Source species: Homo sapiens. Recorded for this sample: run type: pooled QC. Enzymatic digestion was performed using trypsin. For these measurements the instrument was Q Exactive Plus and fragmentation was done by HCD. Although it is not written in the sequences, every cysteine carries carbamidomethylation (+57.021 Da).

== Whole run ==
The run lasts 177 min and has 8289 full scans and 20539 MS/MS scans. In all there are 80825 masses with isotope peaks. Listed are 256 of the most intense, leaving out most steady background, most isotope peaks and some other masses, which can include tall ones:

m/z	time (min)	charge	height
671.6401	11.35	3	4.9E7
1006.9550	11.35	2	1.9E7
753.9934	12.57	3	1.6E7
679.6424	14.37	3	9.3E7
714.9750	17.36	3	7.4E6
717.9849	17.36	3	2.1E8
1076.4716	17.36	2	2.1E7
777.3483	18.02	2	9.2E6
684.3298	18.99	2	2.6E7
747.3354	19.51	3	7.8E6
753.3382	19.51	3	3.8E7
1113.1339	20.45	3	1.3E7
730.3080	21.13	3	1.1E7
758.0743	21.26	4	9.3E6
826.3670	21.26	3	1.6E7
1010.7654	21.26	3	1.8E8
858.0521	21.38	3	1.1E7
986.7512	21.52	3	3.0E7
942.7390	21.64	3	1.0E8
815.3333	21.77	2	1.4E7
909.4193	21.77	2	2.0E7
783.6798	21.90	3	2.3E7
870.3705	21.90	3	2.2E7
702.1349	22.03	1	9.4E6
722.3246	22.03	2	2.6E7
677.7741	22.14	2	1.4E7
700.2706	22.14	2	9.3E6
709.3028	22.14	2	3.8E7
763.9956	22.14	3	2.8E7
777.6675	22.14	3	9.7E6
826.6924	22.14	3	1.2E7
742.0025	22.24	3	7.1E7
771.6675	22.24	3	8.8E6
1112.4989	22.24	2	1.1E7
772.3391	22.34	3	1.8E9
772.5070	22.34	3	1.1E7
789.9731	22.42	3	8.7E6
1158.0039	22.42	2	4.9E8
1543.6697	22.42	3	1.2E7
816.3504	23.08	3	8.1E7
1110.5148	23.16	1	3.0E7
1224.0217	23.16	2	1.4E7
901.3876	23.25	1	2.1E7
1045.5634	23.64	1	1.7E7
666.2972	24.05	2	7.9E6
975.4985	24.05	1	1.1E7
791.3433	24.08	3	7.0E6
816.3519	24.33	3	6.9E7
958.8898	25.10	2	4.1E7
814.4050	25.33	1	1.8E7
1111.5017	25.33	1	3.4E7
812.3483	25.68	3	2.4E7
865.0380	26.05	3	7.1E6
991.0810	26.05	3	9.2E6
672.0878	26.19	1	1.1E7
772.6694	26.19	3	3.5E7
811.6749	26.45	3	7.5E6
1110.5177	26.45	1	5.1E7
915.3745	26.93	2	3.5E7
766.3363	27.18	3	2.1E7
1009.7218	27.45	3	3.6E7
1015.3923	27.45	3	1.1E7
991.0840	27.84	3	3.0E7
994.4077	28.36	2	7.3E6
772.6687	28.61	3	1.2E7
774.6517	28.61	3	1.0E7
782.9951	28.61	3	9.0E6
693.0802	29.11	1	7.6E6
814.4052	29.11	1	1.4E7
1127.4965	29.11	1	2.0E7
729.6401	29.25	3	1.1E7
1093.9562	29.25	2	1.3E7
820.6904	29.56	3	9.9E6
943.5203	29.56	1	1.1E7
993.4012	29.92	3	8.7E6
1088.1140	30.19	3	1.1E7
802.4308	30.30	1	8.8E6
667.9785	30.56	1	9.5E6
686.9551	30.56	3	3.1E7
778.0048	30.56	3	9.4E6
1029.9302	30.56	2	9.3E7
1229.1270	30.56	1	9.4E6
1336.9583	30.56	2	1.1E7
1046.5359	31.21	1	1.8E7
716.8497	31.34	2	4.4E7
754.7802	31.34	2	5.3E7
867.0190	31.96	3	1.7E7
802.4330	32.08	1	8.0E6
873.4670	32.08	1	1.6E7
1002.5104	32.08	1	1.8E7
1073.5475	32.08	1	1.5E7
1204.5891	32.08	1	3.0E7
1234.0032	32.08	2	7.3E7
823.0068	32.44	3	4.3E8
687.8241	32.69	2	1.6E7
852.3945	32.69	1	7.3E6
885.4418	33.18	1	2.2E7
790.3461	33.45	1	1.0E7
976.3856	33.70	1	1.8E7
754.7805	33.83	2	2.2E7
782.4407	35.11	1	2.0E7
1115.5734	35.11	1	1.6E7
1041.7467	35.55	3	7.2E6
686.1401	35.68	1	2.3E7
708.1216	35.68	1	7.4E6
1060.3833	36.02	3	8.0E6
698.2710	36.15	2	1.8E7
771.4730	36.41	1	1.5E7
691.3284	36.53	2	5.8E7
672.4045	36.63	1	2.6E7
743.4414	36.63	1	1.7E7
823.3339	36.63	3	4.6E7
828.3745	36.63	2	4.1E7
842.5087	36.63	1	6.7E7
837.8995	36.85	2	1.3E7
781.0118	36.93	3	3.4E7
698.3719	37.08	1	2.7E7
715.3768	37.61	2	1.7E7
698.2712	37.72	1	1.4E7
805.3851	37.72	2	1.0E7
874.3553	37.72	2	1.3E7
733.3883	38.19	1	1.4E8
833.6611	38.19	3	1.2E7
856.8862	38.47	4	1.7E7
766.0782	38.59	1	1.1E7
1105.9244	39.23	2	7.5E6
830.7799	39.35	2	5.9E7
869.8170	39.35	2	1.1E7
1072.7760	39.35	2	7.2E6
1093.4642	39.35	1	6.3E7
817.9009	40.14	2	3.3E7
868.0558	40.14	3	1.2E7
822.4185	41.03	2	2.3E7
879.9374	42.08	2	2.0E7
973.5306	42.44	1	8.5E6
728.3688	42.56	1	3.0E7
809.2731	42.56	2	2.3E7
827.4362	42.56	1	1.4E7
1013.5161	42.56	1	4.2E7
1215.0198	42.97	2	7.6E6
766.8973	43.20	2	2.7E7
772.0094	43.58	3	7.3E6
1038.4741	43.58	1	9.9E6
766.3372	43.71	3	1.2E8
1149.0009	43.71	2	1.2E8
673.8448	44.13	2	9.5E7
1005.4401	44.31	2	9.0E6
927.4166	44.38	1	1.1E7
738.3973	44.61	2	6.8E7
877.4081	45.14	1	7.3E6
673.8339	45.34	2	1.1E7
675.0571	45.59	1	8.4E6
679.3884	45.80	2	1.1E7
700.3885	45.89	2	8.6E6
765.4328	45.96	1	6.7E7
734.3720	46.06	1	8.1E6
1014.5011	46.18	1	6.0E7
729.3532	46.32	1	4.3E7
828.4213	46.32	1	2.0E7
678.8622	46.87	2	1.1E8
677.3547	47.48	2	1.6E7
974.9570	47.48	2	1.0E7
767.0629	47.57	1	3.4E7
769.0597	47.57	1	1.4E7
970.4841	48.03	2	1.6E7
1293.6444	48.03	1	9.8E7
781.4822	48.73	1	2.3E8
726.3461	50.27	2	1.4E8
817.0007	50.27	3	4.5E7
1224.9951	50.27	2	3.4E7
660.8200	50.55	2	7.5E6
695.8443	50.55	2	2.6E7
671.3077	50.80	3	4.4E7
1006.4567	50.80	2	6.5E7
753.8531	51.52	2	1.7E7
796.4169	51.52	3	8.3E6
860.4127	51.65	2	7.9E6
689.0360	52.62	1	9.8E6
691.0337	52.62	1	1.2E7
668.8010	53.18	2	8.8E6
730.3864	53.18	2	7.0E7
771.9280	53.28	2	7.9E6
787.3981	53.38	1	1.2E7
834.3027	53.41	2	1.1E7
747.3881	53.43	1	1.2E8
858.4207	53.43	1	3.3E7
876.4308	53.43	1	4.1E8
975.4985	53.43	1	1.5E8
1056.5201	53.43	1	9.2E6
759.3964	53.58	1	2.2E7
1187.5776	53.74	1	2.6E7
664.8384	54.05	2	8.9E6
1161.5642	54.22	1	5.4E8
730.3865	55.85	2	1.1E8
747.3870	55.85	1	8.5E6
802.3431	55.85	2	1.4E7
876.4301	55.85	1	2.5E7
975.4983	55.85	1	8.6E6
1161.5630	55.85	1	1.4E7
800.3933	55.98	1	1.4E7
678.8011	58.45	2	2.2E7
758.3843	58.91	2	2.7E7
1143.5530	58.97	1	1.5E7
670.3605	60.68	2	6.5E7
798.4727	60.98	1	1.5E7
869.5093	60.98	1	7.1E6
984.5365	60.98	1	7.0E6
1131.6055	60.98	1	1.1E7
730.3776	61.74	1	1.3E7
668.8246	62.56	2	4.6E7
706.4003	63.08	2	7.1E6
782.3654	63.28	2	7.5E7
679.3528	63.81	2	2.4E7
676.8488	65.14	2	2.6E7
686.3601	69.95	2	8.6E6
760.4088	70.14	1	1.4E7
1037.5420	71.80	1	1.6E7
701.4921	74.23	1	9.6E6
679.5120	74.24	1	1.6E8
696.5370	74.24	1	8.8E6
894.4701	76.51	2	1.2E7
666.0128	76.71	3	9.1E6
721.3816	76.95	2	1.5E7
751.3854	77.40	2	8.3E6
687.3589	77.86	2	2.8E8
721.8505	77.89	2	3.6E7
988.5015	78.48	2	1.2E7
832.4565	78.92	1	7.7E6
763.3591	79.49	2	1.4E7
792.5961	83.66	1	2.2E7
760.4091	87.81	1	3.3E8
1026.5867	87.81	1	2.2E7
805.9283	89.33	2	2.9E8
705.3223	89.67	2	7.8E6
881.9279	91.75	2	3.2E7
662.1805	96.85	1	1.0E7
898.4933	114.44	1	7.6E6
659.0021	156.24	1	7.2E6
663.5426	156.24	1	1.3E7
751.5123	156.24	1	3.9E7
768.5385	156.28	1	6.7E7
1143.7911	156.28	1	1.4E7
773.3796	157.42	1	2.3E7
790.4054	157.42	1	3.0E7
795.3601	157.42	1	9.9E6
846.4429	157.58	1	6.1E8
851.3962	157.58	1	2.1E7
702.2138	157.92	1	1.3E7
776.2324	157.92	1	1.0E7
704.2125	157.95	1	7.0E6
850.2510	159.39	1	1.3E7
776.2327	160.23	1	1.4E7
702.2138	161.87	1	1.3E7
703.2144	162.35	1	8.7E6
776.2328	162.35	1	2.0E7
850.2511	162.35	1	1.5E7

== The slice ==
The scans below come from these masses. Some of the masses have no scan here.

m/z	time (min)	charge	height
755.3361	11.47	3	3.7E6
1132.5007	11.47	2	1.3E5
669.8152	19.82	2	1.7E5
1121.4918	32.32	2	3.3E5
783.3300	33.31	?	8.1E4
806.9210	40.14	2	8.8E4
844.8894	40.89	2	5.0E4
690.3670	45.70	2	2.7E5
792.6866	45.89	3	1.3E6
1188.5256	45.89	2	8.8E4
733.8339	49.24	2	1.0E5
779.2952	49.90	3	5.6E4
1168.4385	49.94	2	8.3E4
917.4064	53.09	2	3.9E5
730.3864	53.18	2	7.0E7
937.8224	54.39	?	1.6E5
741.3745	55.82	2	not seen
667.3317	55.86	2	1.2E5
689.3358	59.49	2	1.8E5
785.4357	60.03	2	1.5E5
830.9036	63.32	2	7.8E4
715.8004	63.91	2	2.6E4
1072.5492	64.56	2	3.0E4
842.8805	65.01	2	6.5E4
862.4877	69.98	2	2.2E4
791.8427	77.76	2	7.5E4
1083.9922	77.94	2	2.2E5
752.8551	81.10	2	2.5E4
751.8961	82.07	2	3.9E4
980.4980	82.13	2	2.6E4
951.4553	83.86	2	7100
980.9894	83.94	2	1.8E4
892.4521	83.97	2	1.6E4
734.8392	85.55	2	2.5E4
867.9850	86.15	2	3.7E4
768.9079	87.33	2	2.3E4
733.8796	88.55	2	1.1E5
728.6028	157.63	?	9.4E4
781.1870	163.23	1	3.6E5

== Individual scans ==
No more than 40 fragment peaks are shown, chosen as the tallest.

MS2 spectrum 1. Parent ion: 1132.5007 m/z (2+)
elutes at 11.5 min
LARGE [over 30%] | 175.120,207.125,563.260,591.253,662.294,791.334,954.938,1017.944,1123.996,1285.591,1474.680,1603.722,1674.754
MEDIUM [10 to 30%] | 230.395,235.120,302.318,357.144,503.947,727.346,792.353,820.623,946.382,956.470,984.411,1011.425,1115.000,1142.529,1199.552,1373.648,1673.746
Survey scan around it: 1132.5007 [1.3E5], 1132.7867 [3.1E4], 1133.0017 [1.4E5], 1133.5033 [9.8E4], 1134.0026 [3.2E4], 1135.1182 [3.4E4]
Suggested sequence: [-17.0265]-QSGTPHAETSSGGQAASSHEQAR
Probability correct: 90%
Fragment matches: 175.120: y1, 357.144: b4, 563.260: a6, 591.253: b6, 662.294: b7, 727.346: y6, 791.334: b8, 956.470: y9, 1123.996: prec-NH3²⁺, 1285.591: y13, 1673.746: y17

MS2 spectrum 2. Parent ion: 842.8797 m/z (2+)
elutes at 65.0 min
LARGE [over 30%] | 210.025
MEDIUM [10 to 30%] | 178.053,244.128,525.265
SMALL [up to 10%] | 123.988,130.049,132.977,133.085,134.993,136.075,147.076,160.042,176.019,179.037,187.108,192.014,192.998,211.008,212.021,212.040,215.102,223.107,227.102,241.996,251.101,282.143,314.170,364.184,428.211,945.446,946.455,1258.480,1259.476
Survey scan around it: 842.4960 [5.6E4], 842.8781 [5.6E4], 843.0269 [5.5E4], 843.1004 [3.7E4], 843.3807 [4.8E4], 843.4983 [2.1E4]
Suggested sequence: SYLMTNYESAPPSPQ
Probability correct: 90%
Fragment matches: 130.049: y1-NH3, 136.075: immonium Y, 147.076: y1, 223.107: a2, 227.102: y2-NH3, 244.128: y2, 251.101: b2, 282.143: internal PPS, 364.184: b3, 428.211: y4, 525.265: y5

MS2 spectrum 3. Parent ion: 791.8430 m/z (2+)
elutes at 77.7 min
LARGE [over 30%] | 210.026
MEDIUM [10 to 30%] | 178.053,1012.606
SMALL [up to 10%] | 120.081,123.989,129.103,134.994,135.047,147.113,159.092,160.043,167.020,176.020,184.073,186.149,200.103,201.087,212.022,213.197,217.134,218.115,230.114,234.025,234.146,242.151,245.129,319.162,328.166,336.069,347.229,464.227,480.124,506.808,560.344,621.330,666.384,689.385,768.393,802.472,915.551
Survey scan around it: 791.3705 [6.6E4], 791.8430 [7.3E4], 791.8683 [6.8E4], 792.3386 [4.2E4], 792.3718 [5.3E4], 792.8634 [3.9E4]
Suggested sequence: LQSGAWGCCPFTQA
Probability correct: 60%
Fragment matches: 120.081: immonium F, 159.092: immonium W, 200.103: y2-H2O, 201.087: y2-NH3, 218.115: y2, 242.151: b2, 319.162: y3

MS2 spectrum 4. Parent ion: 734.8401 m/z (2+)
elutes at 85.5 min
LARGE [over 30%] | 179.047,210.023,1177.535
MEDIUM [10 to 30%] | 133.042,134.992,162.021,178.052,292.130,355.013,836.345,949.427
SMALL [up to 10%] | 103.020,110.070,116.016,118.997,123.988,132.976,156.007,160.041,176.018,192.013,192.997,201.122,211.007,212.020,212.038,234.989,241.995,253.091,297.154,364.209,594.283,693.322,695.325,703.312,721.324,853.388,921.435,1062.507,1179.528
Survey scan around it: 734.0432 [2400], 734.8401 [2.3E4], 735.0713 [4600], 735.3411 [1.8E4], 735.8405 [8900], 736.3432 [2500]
Suggested sequence: AMFQCGLLQQLC
Probability correct: 40%
Fragment matches: 133.042: immonium C(cam), 179.047: y1, 292.130: y2, 921.435: b8, 1177.535: b10

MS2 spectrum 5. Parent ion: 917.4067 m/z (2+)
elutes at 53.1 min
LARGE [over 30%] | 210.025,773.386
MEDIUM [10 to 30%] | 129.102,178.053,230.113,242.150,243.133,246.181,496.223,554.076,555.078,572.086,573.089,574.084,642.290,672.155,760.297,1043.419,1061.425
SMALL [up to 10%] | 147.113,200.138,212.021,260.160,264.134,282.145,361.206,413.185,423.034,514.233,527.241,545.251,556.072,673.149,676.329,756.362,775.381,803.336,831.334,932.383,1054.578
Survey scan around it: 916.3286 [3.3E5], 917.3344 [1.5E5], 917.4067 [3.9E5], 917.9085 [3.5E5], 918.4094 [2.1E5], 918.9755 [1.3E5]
Suggested sequence: ETAKDEEEEPPSMTQL
Probability correct: 90%
Fragment matches: 242.150: y2-H2O, 243.133: y2-NH3, 260.160: y2, 264.134: internal PPS-H2O, 282.145: internal PPS, 361.206: y3, 413.185: internal PPSM, 514.233: internal PPSMT, 527.241: b5-H2O, 545.251: b5, 642.290: internal PPSMTQ, 676.329: y6, 756.362: y7-NH3, 773.386: y7, 803.336: b7, 932.383: b8, 1043.419: b9-H2O, 1061.425: b9

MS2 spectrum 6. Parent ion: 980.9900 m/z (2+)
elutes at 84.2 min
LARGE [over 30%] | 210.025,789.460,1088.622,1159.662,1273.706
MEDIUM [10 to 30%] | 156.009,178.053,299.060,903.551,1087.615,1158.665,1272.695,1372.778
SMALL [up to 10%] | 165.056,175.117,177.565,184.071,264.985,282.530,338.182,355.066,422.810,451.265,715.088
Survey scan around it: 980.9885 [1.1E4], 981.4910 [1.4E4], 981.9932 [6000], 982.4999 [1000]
Suggested sequence: SNNGTDVNAGQ[+0.9840]IPQLLYR
Probability correct: 50%
Also possible: SNNGTDVN[+0.9840]AGQIPQLLYR - 25%; SNN[+0.9840]GTDVNAGQIPQLLYR - 5%
The doubt is over which residue is modified.
Fragment matches under the best match: 175.117: y1, 184.071: b2-H2O, 338.182: y2, 451.265: y3, 789.460: y6, 1088.622: y9, 1159.662: y10, 1273.706: y11, 1372.778: y12

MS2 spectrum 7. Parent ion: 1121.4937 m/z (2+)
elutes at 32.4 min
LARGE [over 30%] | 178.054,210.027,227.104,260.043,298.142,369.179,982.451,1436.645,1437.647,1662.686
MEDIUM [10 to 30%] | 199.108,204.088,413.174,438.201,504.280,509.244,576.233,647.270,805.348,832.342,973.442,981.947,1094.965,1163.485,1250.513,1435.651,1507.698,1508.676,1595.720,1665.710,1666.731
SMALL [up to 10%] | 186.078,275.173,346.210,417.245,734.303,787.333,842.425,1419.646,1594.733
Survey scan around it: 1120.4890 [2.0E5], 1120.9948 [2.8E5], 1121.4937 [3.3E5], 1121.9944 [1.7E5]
Suggested sequence: no peptide assigned

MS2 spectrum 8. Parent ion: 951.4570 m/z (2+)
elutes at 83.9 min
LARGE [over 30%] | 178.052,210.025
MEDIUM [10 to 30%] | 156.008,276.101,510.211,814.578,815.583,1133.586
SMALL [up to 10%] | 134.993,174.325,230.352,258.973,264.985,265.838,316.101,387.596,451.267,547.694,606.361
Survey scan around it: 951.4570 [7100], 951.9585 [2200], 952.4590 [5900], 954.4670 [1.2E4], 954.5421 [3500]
Suggested sequence: DGPEQEIPVVQSIPHPC
Probability correct: 60%
Fragment matches: 276.101: y2, 510.211: y4, 1133.586: y10

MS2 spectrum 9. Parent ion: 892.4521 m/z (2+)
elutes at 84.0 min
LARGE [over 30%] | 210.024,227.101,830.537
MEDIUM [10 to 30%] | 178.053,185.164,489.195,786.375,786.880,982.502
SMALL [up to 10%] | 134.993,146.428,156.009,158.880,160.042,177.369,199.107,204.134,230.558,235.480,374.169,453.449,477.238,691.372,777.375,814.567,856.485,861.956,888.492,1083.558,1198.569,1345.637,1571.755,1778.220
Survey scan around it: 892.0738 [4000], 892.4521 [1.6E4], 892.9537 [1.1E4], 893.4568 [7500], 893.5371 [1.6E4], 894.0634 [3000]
Suggested sequence: VLPEFDTPGHTLSWGK
Probability correct: 99%
Fragment matches: 185.164: a2, 204.134: y2, 374.169: internal PEF, 477.238: y4, 489.195: internal PEFD, 691.372: y6, 777.375: y14-H2O²⁺, 786.375: y14²⁺, 786.880: y14²⁺ M+1, 982.502: y9, 1083.558: y10, 1198.569: y11, 1345.637: y12, 1571.755: y14

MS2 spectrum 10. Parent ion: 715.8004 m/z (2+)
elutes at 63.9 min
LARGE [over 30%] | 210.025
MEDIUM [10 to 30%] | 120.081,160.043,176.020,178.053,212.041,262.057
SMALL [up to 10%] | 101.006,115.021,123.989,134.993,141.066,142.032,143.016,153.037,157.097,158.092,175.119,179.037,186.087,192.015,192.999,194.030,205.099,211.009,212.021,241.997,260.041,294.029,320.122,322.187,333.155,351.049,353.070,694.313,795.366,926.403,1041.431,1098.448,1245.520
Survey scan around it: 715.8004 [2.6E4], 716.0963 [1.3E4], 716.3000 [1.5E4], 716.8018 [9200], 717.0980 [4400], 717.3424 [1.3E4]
Suggested sequence: NAFGDMTNEEFR
Probability correct: 90%
Fragment matches: 120.081: immonium F, 158.092: a2, 175.119: y1, 186.087: b2, 322.187: y2, 333.155: b3, 694.313: y5, 795.366: y6, 926.403: y7, 1041.431: y8, 1098.448: y9, 1245.520: y10

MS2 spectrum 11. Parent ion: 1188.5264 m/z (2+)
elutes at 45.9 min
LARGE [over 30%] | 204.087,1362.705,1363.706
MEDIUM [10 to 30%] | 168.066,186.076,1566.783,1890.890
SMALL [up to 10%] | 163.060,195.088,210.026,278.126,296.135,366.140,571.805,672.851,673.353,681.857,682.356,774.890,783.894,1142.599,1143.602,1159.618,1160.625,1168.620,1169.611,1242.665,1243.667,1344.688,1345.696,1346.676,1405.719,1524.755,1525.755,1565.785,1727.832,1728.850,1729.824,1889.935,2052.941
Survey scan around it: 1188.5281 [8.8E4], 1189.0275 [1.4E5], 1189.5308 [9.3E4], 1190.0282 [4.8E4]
Suggested sequence: GHTLTLN[+1216.4229]FTR
Probability correct: 90%
Fragment matches: 168.066: oxonium HexNAc-2H2O, 186.076: oxonium HexNAc-H2O, 195.088: b2, 204.087: oxonium HexNAc, 278.126: b3-H2O, 296.135: b3, 366.140: oxonium HexHexNAc, 681.857: Y1²⁺, 1159.618: Y0, 1160.625: Y0 M+1, 1362.705: Y1, 1565.785: Y2, 1727.832: Y3

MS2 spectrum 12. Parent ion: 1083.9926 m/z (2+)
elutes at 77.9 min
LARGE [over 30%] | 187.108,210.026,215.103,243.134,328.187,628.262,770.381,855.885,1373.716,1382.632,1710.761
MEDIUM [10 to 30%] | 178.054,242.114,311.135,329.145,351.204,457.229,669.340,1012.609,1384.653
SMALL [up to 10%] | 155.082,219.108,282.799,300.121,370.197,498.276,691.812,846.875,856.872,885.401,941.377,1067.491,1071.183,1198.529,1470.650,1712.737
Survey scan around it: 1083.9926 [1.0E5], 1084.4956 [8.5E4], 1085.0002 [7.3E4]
Suggested sequence: DVLEPGSSPSDPTDTGNFGFK
Probability correct: 99%
Fragment matches: 155.082: internal PG, 187.108: a2, 215.103: b2, 242.114: internal PGS, 243.134: internal LE, 300.121: internal PSD, 328.187: b3, 329.145: internal PGSS, 351.204: y3, 457.229: b4, 498.276: y4, 669.340: y6, 691.812: y13²⁺, 770.381: y7, 846.875: y17-H2O²⁺, 855.885: y17²⁺, 885.401: y8, 1198.529: y11, 1382.632: y13, 1710.761: y17

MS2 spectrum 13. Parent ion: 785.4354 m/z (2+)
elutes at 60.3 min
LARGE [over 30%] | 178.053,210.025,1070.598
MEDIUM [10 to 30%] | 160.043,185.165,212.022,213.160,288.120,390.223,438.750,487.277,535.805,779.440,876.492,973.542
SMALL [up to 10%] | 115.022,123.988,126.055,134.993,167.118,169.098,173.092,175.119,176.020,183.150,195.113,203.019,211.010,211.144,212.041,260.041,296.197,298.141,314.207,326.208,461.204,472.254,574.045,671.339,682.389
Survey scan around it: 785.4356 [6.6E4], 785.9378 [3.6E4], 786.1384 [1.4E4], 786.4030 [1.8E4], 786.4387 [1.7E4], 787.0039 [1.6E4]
Suggested sequence: VLTADPPPPPLPAER
Probability correct: 99%
Fragment matches: 167.118: internal PP-CO, 169.098: internal PA, 173.092: internal TA, 175.119: y1, 183.150: internal PL-CO, 185.165: a2, 195.113: internal PP, 211.144: internal PL, 213.160: b2, 288.120: internal TAD, 296.197: b3-H2O, 298.141: internal PAE, 314.207: b3, 390.223: y7²⁺, 438.750: y8²⁺, 472.254: y4, 487.277: y9²⁺, 535.805: y10²⁺, 682.389: y6, 779.440: y7, 876.492: y8, 973.542: y9, 1070.598: y10

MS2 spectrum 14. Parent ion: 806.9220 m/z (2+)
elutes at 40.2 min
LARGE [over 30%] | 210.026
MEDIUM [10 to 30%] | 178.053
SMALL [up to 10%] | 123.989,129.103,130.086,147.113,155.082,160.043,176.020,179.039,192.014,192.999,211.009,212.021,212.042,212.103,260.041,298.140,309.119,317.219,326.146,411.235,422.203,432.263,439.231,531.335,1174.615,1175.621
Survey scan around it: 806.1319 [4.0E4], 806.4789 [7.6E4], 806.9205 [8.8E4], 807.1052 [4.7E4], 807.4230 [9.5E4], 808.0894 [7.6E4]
Suggested sequence: PGGNLGAQNLSESAAVK
Probability correct: 90%
Fragment matches: 129.103: y1-H2O, 130.086: y1-NH3, 147.113: y1, 155.082: b2, 212.103: b3, 309.119: b4-NH3, 317.219: y3, 326.146: b4, 411.235: a5, 422.203: b5-NH3, 439.231: b5, 1174.615: y12

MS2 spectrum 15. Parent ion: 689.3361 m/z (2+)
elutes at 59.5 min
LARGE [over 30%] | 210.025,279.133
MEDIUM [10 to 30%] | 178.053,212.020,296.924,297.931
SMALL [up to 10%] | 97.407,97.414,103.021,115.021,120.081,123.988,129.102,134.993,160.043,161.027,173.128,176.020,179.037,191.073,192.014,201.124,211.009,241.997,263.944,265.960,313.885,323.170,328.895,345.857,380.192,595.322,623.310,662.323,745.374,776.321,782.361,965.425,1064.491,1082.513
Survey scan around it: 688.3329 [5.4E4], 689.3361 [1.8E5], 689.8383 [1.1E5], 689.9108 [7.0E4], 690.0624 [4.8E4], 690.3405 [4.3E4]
Suggested sequence: VDINTPDVDVHGP
Probability correct: 60%
Fragment matches: 623.310: y6

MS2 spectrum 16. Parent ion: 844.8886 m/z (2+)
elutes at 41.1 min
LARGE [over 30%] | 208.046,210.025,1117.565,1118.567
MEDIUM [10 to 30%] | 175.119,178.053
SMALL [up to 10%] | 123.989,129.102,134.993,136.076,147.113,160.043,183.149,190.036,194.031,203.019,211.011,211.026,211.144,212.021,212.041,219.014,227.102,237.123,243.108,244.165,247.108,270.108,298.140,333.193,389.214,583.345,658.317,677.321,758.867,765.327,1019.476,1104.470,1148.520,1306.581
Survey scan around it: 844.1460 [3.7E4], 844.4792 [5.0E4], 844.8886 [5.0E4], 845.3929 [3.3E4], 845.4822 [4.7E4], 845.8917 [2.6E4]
Suggested sequence: GDPLGTEGGLDASNTER
Probability correct: 90%
Fragment matches: 175.119: y1, 270.108: b3, 677.321: y6, 758.867: y15²⁺, 1019.476: y10, 1148.520: y11, 1306.581: y13

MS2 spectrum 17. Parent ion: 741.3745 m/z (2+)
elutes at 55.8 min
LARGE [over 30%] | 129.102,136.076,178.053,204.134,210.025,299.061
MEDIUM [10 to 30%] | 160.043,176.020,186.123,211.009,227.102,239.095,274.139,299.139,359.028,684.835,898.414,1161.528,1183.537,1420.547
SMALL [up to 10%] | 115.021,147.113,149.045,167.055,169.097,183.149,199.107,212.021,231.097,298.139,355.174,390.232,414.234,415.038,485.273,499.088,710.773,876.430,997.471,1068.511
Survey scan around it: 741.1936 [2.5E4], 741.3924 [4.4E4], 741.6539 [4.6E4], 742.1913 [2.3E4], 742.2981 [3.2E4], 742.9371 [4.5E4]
Suggested sequence: LGKDAVEDLESVGK plus a sodium ion in place of a proton (+21.982 Da), site not determined
Probability correct: 90%
Fragment matches: 129.102: y1-H2O, 147.113: y1, 186.123: y2-H2O, 204.134: y2, 390.232: y4, 414.234: b4, 485.273: b5, 684.835: y13²⁺, 898.414: y8, 997.471: y9, 1068.511: y10, 1161.528: b11-H2O, 1183.537: y11

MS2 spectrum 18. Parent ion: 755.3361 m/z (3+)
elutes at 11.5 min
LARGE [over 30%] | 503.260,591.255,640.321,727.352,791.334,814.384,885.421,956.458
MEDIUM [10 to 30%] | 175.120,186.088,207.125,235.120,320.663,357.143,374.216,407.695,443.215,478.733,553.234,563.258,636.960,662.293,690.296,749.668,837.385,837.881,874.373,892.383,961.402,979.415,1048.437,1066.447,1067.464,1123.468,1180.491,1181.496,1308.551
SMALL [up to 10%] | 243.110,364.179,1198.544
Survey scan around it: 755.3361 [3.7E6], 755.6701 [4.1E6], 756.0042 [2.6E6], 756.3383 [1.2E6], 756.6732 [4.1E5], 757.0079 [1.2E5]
The same neutral mass as scan 1, in a different charge state and at about the same time. Recurring here: that scan's b4, b6, b7, b8, y1, y6 and y9.
Suggested sequence: [-17.0265]-QSGTPHAETSSGGQAASSHEQAR
Probability correct: 99%
Fragment matches: 175.120: y1, 186.088: internal GQ, 207.125: internal PH-CO, 235.120: internal PH, 243.110: internal GGQ, 320.663: y5²⁺, 357.143: b4, 364.179: y6²⁺, 374.216: y3, 407.695: y7²⁺, 443.215: y8²⁺, 478.733: y9²⁺, 503.260: y4, 553.234: b12-H2O²⁺, 563.258: a6, 591.255: b6, 640.321: y5, 662.293: b7, 690.296: b15²⁺, 727.352: y6, 749.668: prec-NH3³⁺, 791.334: b8, 814.384: y7, 837.385: y17²⁺, 837.881: y17²⁺ M+1, 874.373: b9-H2O, 885.421: y8, 892.383: b9, 956.458: y9, 961.402: b10-H2O, 979.415: b10, 1048.437: b11-H2O, 1066.447: b11, 1123.468: b12, 1180.491: b13, 1181.496: b13 M+1, 1308.551: b14

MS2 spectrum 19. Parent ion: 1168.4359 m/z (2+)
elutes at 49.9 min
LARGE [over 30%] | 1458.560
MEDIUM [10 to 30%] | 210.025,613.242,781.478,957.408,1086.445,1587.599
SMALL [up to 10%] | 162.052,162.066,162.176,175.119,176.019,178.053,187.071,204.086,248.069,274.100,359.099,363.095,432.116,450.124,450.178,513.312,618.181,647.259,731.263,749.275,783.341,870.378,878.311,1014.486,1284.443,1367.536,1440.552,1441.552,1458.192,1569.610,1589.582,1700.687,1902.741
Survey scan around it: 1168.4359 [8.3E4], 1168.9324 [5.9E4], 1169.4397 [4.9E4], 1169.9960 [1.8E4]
Suggested sequence: GESCSDLEPCDESSGLYCDR
Probability correct: 99%
Fragment matches: 175.119: y1, 187.071: b2, 248.069: internal SC, 274.100: b3, 363.095: internal CSD, 450.124: internal SCSD, 450.178: y3, 613.242: y4, 618.181: b6-H2O, 731.263: b7-H2O, 749.275: b7, 783.341: y6, 870.378: y7, 878.311: b8, 957.408: y8, 1086.445: y9, 1440.552: y12-H2O, 1458.560: y12, 1587.599: y13, 1700.687: y14, 1902.741: y16

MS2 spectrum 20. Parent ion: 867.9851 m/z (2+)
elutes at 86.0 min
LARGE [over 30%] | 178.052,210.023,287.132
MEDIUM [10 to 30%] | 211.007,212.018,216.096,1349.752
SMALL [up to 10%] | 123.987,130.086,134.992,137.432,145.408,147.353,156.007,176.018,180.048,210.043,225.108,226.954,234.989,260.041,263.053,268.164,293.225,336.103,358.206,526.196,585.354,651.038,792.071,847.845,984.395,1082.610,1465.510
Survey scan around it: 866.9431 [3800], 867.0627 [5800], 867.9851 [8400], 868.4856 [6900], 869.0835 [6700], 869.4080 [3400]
Suggested sequence: SQAVPAVTEGPIPEVLK
Probability correct: 85%
Fragment matches: 130.086: y1-NH3, 216.096: b2, 268.164: internal AVP, 287.132: b3, 585.354: y5, 1082.610: y10, 1349.752: y13

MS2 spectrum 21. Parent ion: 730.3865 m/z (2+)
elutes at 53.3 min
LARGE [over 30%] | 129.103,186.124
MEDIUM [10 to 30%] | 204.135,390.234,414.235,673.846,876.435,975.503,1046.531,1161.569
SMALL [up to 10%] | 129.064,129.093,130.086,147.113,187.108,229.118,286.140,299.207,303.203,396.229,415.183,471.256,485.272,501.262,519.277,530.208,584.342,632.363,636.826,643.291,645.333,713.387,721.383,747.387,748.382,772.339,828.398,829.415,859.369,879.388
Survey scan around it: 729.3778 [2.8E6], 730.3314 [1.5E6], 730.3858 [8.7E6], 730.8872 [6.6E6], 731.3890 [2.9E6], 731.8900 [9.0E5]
Against scan 17, the neutral mass is about 21.98 Da lighter. Recurring here: that scan's b4, b5, y1, y2 and y4. Shifted by that mass, divided by the ion's charge: scan 17's y8 to 876.435, y9 to 975.503, y10 to 1046.531, y11 to 1161.569, y13²⁺ to 673.846.
Suggested sequence: LGKDAVEDLESVGK
Probability correct: 99%
Fragment matches: 129.103: y1-H2O, 130.086: y1-NH3, 147.113: y1, 186.124: y2-H2O, 187.108: y2-NH3, 204.135: y2, 229.118: internal VE, 286.140: internal DAV, 299.207: b3, 303.203: y3, 390.234: y4, 396.229: b4-H2O, 414.235: b4, 415.183: internal DAVE, 471.256: b9²⁺, 485.272: b5, 501.262: y5-H2O, 519.277: y5, 584.342: b6, 632.363: y6, 636.826: y12-NH3²⁺, 645.333: y12²⁺, 673.846: y13²⁺, 713.387: b7, 721.383: prec-H2O²⁺, 747.387: y7, 876.435: y8, 975.503: y9, 1046.531: y10, 1161.569: y11

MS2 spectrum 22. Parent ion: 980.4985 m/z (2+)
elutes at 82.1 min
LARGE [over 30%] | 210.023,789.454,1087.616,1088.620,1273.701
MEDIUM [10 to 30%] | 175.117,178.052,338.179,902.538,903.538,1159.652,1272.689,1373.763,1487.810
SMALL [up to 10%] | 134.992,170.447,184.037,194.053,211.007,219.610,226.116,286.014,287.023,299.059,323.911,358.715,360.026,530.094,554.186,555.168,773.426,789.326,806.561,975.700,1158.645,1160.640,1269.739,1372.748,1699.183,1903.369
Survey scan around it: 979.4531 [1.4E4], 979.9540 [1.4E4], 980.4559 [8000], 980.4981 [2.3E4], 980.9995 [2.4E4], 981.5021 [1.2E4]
Suggested sequence: SNNGTDVNAGQIPQLLYR
Probability correct: 90%
Fragment matches: 175.117: y1, 338.179: y2, 789.454: y6, 902.538: y7, 903.538: y7 M+1, 1087.616: y9, 1088.620: y9 M+1, 1158.645: y10, 1272.689: y11

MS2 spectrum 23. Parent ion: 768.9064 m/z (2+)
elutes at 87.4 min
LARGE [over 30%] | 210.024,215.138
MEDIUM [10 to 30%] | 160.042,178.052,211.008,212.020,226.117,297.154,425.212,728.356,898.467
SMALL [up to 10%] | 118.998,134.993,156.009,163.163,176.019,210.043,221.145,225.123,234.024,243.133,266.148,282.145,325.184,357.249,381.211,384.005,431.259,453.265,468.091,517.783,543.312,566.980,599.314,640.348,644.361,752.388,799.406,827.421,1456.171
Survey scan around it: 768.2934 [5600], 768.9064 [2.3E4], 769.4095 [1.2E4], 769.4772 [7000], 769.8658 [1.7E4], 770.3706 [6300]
Suggested sequence: APPSVFAEVPQAQPV
Probability correct: 80%
Fragment matches: 215.138: y2, 266.148: b3, 282.145: internal PPS, 297.154: internal PQA, 325.184: y3-H2O, 381.211: internal PPSV, 425.212: internal PQAQ, 599.314: b6, 799.406: b8, 898.467: b9

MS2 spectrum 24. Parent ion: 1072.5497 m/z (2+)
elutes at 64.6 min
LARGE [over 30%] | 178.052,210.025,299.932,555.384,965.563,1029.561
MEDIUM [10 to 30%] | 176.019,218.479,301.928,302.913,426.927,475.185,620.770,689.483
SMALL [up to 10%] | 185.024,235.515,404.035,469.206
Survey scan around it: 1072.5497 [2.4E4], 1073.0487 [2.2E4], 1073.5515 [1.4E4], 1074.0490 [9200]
Suggested sequence: GTEGAAGTGAQTLPM[+15.9949]ETPLVVK
Probability correct: 60%
Fragment matches: 469.206: b6-H2O, 475.185: internal PM[+15.9949]ET, 555.384: y5, 965.563: y9-CH4SO, 1029.561: y9

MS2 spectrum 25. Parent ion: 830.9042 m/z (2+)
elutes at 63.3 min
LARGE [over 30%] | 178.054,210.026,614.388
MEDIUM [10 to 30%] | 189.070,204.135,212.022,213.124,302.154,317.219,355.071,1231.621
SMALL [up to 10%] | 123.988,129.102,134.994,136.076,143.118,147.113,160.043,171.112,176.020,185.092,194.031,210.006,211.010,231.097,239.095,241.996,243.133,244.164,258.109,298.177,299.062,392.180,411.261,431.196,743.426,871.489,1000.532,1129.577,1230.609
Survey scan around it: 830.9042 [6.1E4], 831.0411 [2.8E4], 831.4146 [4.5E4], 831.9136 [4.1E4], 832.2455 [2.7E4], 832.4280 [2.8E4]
Suggested sequence: MGLETEEQEPSIIGK
Probability correct: 90%
Fragment matches: 129.102: y1-H2O, 147.113: y1, 189.070: b2, 204.135: y2, 298.177: internal PSI, 302.154: b3, 317.219: y3, 411.261: internal PSII, 431.196: b4, 614.388: y6, 743.426: y7, 871.489: y8, 1000.532: y9, 1129.577: y10

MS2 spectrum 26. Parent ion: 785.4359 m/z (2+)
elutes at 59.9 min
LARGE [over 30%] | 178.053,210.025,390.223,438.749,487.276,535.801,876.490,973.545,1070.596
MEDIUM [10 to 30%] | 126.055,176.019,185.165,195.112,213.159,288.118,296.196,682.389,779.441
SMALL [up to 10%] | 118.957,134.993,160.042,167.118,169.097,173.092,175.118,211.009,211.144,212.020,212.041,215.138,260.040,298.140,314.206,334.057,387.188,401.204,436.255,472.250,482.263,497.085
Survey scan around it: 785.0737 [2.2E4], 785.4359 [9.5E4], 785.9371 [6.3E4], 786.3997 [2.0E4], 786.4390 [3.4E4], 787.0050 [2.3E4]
The same precursor as scan 13 and at about the same time. Recurring here: scan 13's y7, y7²⁺, y8, y8²⁺, y9, y9²⁺, y10 and y10²⁺.
Suggested sequence: VLTADPPPPPLPAER
Probability correct: 99%
Fragment matches: 167.118: internal PP-CO, 169.097: internal PA, 173.092: internal TA, 175.118: y1, 185.165: a2, 195.112: internal PP, 211.144: internal PL, 213.159: b2, 215.138: internal LT, 288.118: internal TAD, 296.196: b3-H2O, 298.140: internal PAE, 314.206: b3, 390.223: y7²⁺, 401.204: internal LTAD, 438.749: y8²⁺, 472.250: y4, 482.263: b5-H2O, 487.276: y9²⁺, 535.801: y10²⁺, 682.389: y6, 779.441: y7, 876.490: y8, 973.545: y9, 1070.596: y10

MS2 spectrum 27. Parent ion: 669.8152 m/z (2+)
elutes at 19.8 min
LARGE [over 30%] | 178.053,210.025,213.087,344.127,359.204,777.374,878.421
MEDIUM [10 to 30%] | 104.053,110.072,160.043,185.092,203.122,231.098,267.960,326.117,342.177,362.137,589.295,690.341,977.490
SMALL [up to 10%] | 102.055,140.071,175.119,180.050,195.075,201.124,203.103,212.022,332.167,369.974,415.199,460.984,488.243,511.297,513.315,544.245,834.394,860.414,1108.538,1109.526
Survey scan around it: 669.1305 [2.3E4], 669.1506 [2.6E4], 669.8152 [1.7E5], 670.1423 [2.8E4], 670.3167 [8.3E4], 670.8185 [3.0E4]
Suggested sequence: ETMVTSTTEPSR
Probability correct: 99%
Fragment matches: 102.055: a1, 104.053: immonium M, 175.119: y1, 185.092: internal PS, 201.124: internal VT, 203.103: a2, 213.087: b2-H2O, 231.098: b2, 342.177: y3-NH3, 344.127: b3-H2O, 359.204: y3, 362.137: b3, 488.243: y4, 544.245: b5-H2O, 589.295: y5, 690.341: y6, 777.374: y7, 860.414: y8-H2O, 878.421: y8, 977.490: y9, 1108.538: y10

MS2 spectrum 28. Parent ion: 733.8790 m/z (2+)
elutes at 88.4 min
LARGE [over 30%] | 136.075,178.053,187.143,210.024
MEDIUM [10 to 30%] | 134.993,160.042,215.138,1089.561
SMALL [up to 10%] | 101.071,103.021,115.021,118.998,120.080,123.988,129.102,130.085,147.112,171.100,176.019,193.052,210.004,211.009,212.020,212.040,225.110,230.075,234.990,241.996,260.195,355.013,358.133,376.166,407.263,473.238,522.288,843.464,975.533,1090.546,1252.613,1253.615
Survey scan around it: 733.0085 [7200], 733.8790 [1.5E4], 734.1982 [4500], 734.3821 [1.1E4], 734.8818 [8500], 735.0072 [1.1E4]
Suggested sequence: TLYNN[+0.9840]QPIDFLK
Probability correct: 45%
Also possible: TLYN[+0.9840]NQPIDFLK - 35%; TLYNNQ[+0.9840]PIDFLK - 20%
The doubt is over which residue is modified.
Fragment matches under the best match: 101.071: immonium Q, 120.080: immonium F, 129.102: y1-H2O, 130.085: y1-NH3, 136.075: immonium Y, 147.112: y1, 187.143: a2, 215.138: b2, 260.195: y2, 358.133: internal NN[+0.9840]Q, 407.263: y3, 473.238: internal PIDF, 522.288: y4, 843.464: y7-NH3, 1089.561: y9, 1252.613: y10, 1253.615: y10 M+1

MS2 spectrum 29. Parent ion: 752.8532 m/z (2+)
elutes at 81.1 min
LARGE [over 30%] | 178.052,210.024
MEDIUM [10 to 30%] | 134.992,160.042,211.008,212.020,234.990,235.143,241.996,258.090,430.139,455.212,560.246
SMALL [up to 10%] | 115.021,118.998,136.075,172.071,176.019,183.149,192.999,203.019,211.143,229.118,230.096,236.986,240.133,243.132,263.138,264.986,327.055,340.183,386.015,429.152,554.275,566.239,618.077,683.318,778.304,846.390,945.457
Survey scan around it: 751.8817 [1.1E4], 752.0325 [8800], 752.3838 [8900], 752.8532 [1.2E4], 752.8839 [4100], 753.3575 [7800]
Suggested sequence: YVEPIEDVPCGNI
Probability correct: 70%
Fragment matches: 136.075: immonium Y, 229.118: y2-NH3, 235.143: a2, 263.138: b2, 560.246: y5, 846.390: b7, 945.457: b8

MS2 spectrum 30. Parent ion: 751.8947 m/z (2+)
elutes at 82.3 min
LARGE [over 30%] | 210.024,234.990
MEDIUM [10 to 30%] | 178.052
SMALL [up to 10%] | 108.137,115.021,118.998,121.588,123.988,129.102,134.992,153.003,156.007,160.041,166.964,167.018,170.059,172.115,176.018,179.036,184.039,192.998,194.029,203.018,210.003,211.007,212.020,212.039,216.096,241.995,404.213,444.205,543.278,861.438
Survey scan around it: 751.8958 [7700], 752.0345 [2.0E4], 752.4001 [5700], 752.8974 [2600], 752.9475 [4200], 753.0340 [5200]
Suggested sequence: TNIDVVPFNVAEGK
Probability correct: 70%
Fragment matches: 129.102: y1-H2O, 216.096: b2, 404.213: y4, 444.205: b4, 543.278: b5, 861.438: y8

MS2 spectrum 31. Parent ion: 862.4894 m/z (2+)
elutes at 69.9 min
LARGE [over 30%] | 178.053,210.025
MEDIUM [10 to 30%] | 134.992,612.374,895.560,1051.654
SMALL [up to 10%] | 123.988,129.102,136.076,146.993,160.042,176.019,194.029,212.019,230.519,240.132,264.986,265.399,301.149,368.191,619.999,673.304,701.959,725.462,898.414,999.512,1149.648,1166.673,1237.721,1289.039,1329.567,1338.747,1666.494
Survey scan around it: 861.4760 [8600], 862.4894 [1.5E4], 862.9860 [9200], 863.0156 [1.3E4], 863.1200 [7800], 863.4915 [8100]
Suggested sequence: KEQTADGVAVIPVLQR
Probability correct: 90%
Fragment matches: 240.132: b2-H2O, 301.149: internal QTA, 368.191: b3-H2O, 612.374: y5, 673.304: b6, 725.462: y6, 895.560: y8, 999.512: b10, 1051.654: y10, 1149.648: y11-NH3, 1166.673: y11, 1237.721: y12, 1338.747: y13

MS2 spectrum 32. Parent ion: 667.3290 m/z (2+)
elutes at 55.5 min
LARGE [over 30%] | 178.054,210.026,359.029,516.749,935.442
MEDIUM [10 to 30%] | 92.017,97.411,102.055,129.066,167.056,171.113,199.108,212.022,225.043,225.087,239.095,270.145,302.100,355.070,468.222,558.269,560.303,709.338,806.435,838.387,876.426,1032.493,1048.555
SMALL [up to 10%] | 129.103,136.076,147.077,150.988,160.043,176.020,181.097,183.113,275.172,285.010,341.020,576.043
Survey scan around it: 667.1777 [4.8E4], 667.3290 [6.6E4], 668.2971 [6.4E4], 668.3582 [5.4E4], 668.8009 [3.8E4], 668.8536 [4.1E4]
Suggested sequence: ISTPPEAYWNR
Probability correct: 90%
Fragment matches: 102.055: immonium E, 136.076: immonium Y, 183.113: b2-H2O, 468.222: y7²⁺, 516.749: y8²⁺, 558.269: y9-H2O²⁺, 709.338: y5, 838.387: y6, 935.442: y7, 1032.493: y8

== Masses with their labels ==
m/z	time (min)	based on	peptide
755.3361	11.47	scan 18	[-17.0265]-QSGTPHAETSSGGQAASSHEQAR
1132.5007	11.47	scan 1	[-17.0265]-QSGTPHAETSSGGQAASSHEQAR
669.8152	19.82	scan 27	ETMVTSTTEPSR
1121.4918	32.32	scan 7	unassigned
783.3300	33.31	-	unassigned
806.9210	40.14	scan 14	PGGNLGAQNLSESAAVK
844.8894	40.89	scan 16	GDPLGTEGGLDASNTER
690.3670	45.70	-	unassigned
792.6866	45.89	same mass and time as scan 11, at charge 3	GHTLTLN[+1216.4229]FTR
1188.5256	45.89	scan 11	GHTLTLN[+1216.4229]FTR
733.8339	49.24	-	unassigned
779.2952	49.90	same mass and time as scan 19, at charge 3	GESCSDLEPCDESSGLYCDR
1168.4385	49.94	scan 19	GESCSDLEPCDESSGLYCDR
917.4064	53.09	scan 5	ETAKDEEEEPPSMTQL
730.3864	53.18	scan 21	LGKDAVEDLESVGK
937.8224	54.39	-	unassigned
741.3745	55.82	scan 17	LGKDAVEDLESVGK plus a sodium ion in place of a proton (+21.982 Da), site not determined
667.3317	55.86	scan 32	ISTPPEAYWNR
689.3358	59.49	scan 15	VDINTPDVDVHGP (uncertain)
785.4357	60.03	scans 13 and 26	VLTADPPPPPLPAER
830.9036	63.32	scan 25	MGLETEEQEPSIIGK
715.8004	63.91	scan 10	NAFGDMTNEEFR
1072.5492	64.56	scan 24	GTEGAAGTGAQTLPM[+15.9949]ETPLVVK (uncertain)
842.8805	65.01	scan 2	SYLMTNYESAPPSPQ
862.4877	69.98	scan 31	KEQTADGVAVIPVLQR
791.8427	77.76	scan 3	LQSGAWGCCPFTQA (uncertain)
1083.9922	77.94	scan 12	DVLEPGSSPSDPTDTGNFGFK
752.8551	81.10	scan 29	YVEPIEDVPCGNI (uncertain)
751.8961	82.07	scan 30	TNIDVVPFNVAEGK (uncertain)
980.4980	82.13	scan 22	SNNGTDVNAGQIPQLLYR
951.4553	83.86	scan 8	DGPEQEIPVVQSIPHPC (uncertain)
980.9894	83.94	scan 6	SNNGTDVNAGQ[+0.9840]IPQLLYR (site uncertain)
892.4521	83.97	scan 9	VLPEFDTPGHTLSWGK
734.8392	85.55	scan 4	AMFQCGLLQQLC (only a guess)
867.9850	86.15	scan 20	SQAVPAVTEGPIPEVLK
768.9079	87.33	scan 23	APPSVFAEVPQAQPV (uncertain)
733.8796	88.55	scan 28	TLYNN[+0.9840]QPIDFLK (site uncertain)
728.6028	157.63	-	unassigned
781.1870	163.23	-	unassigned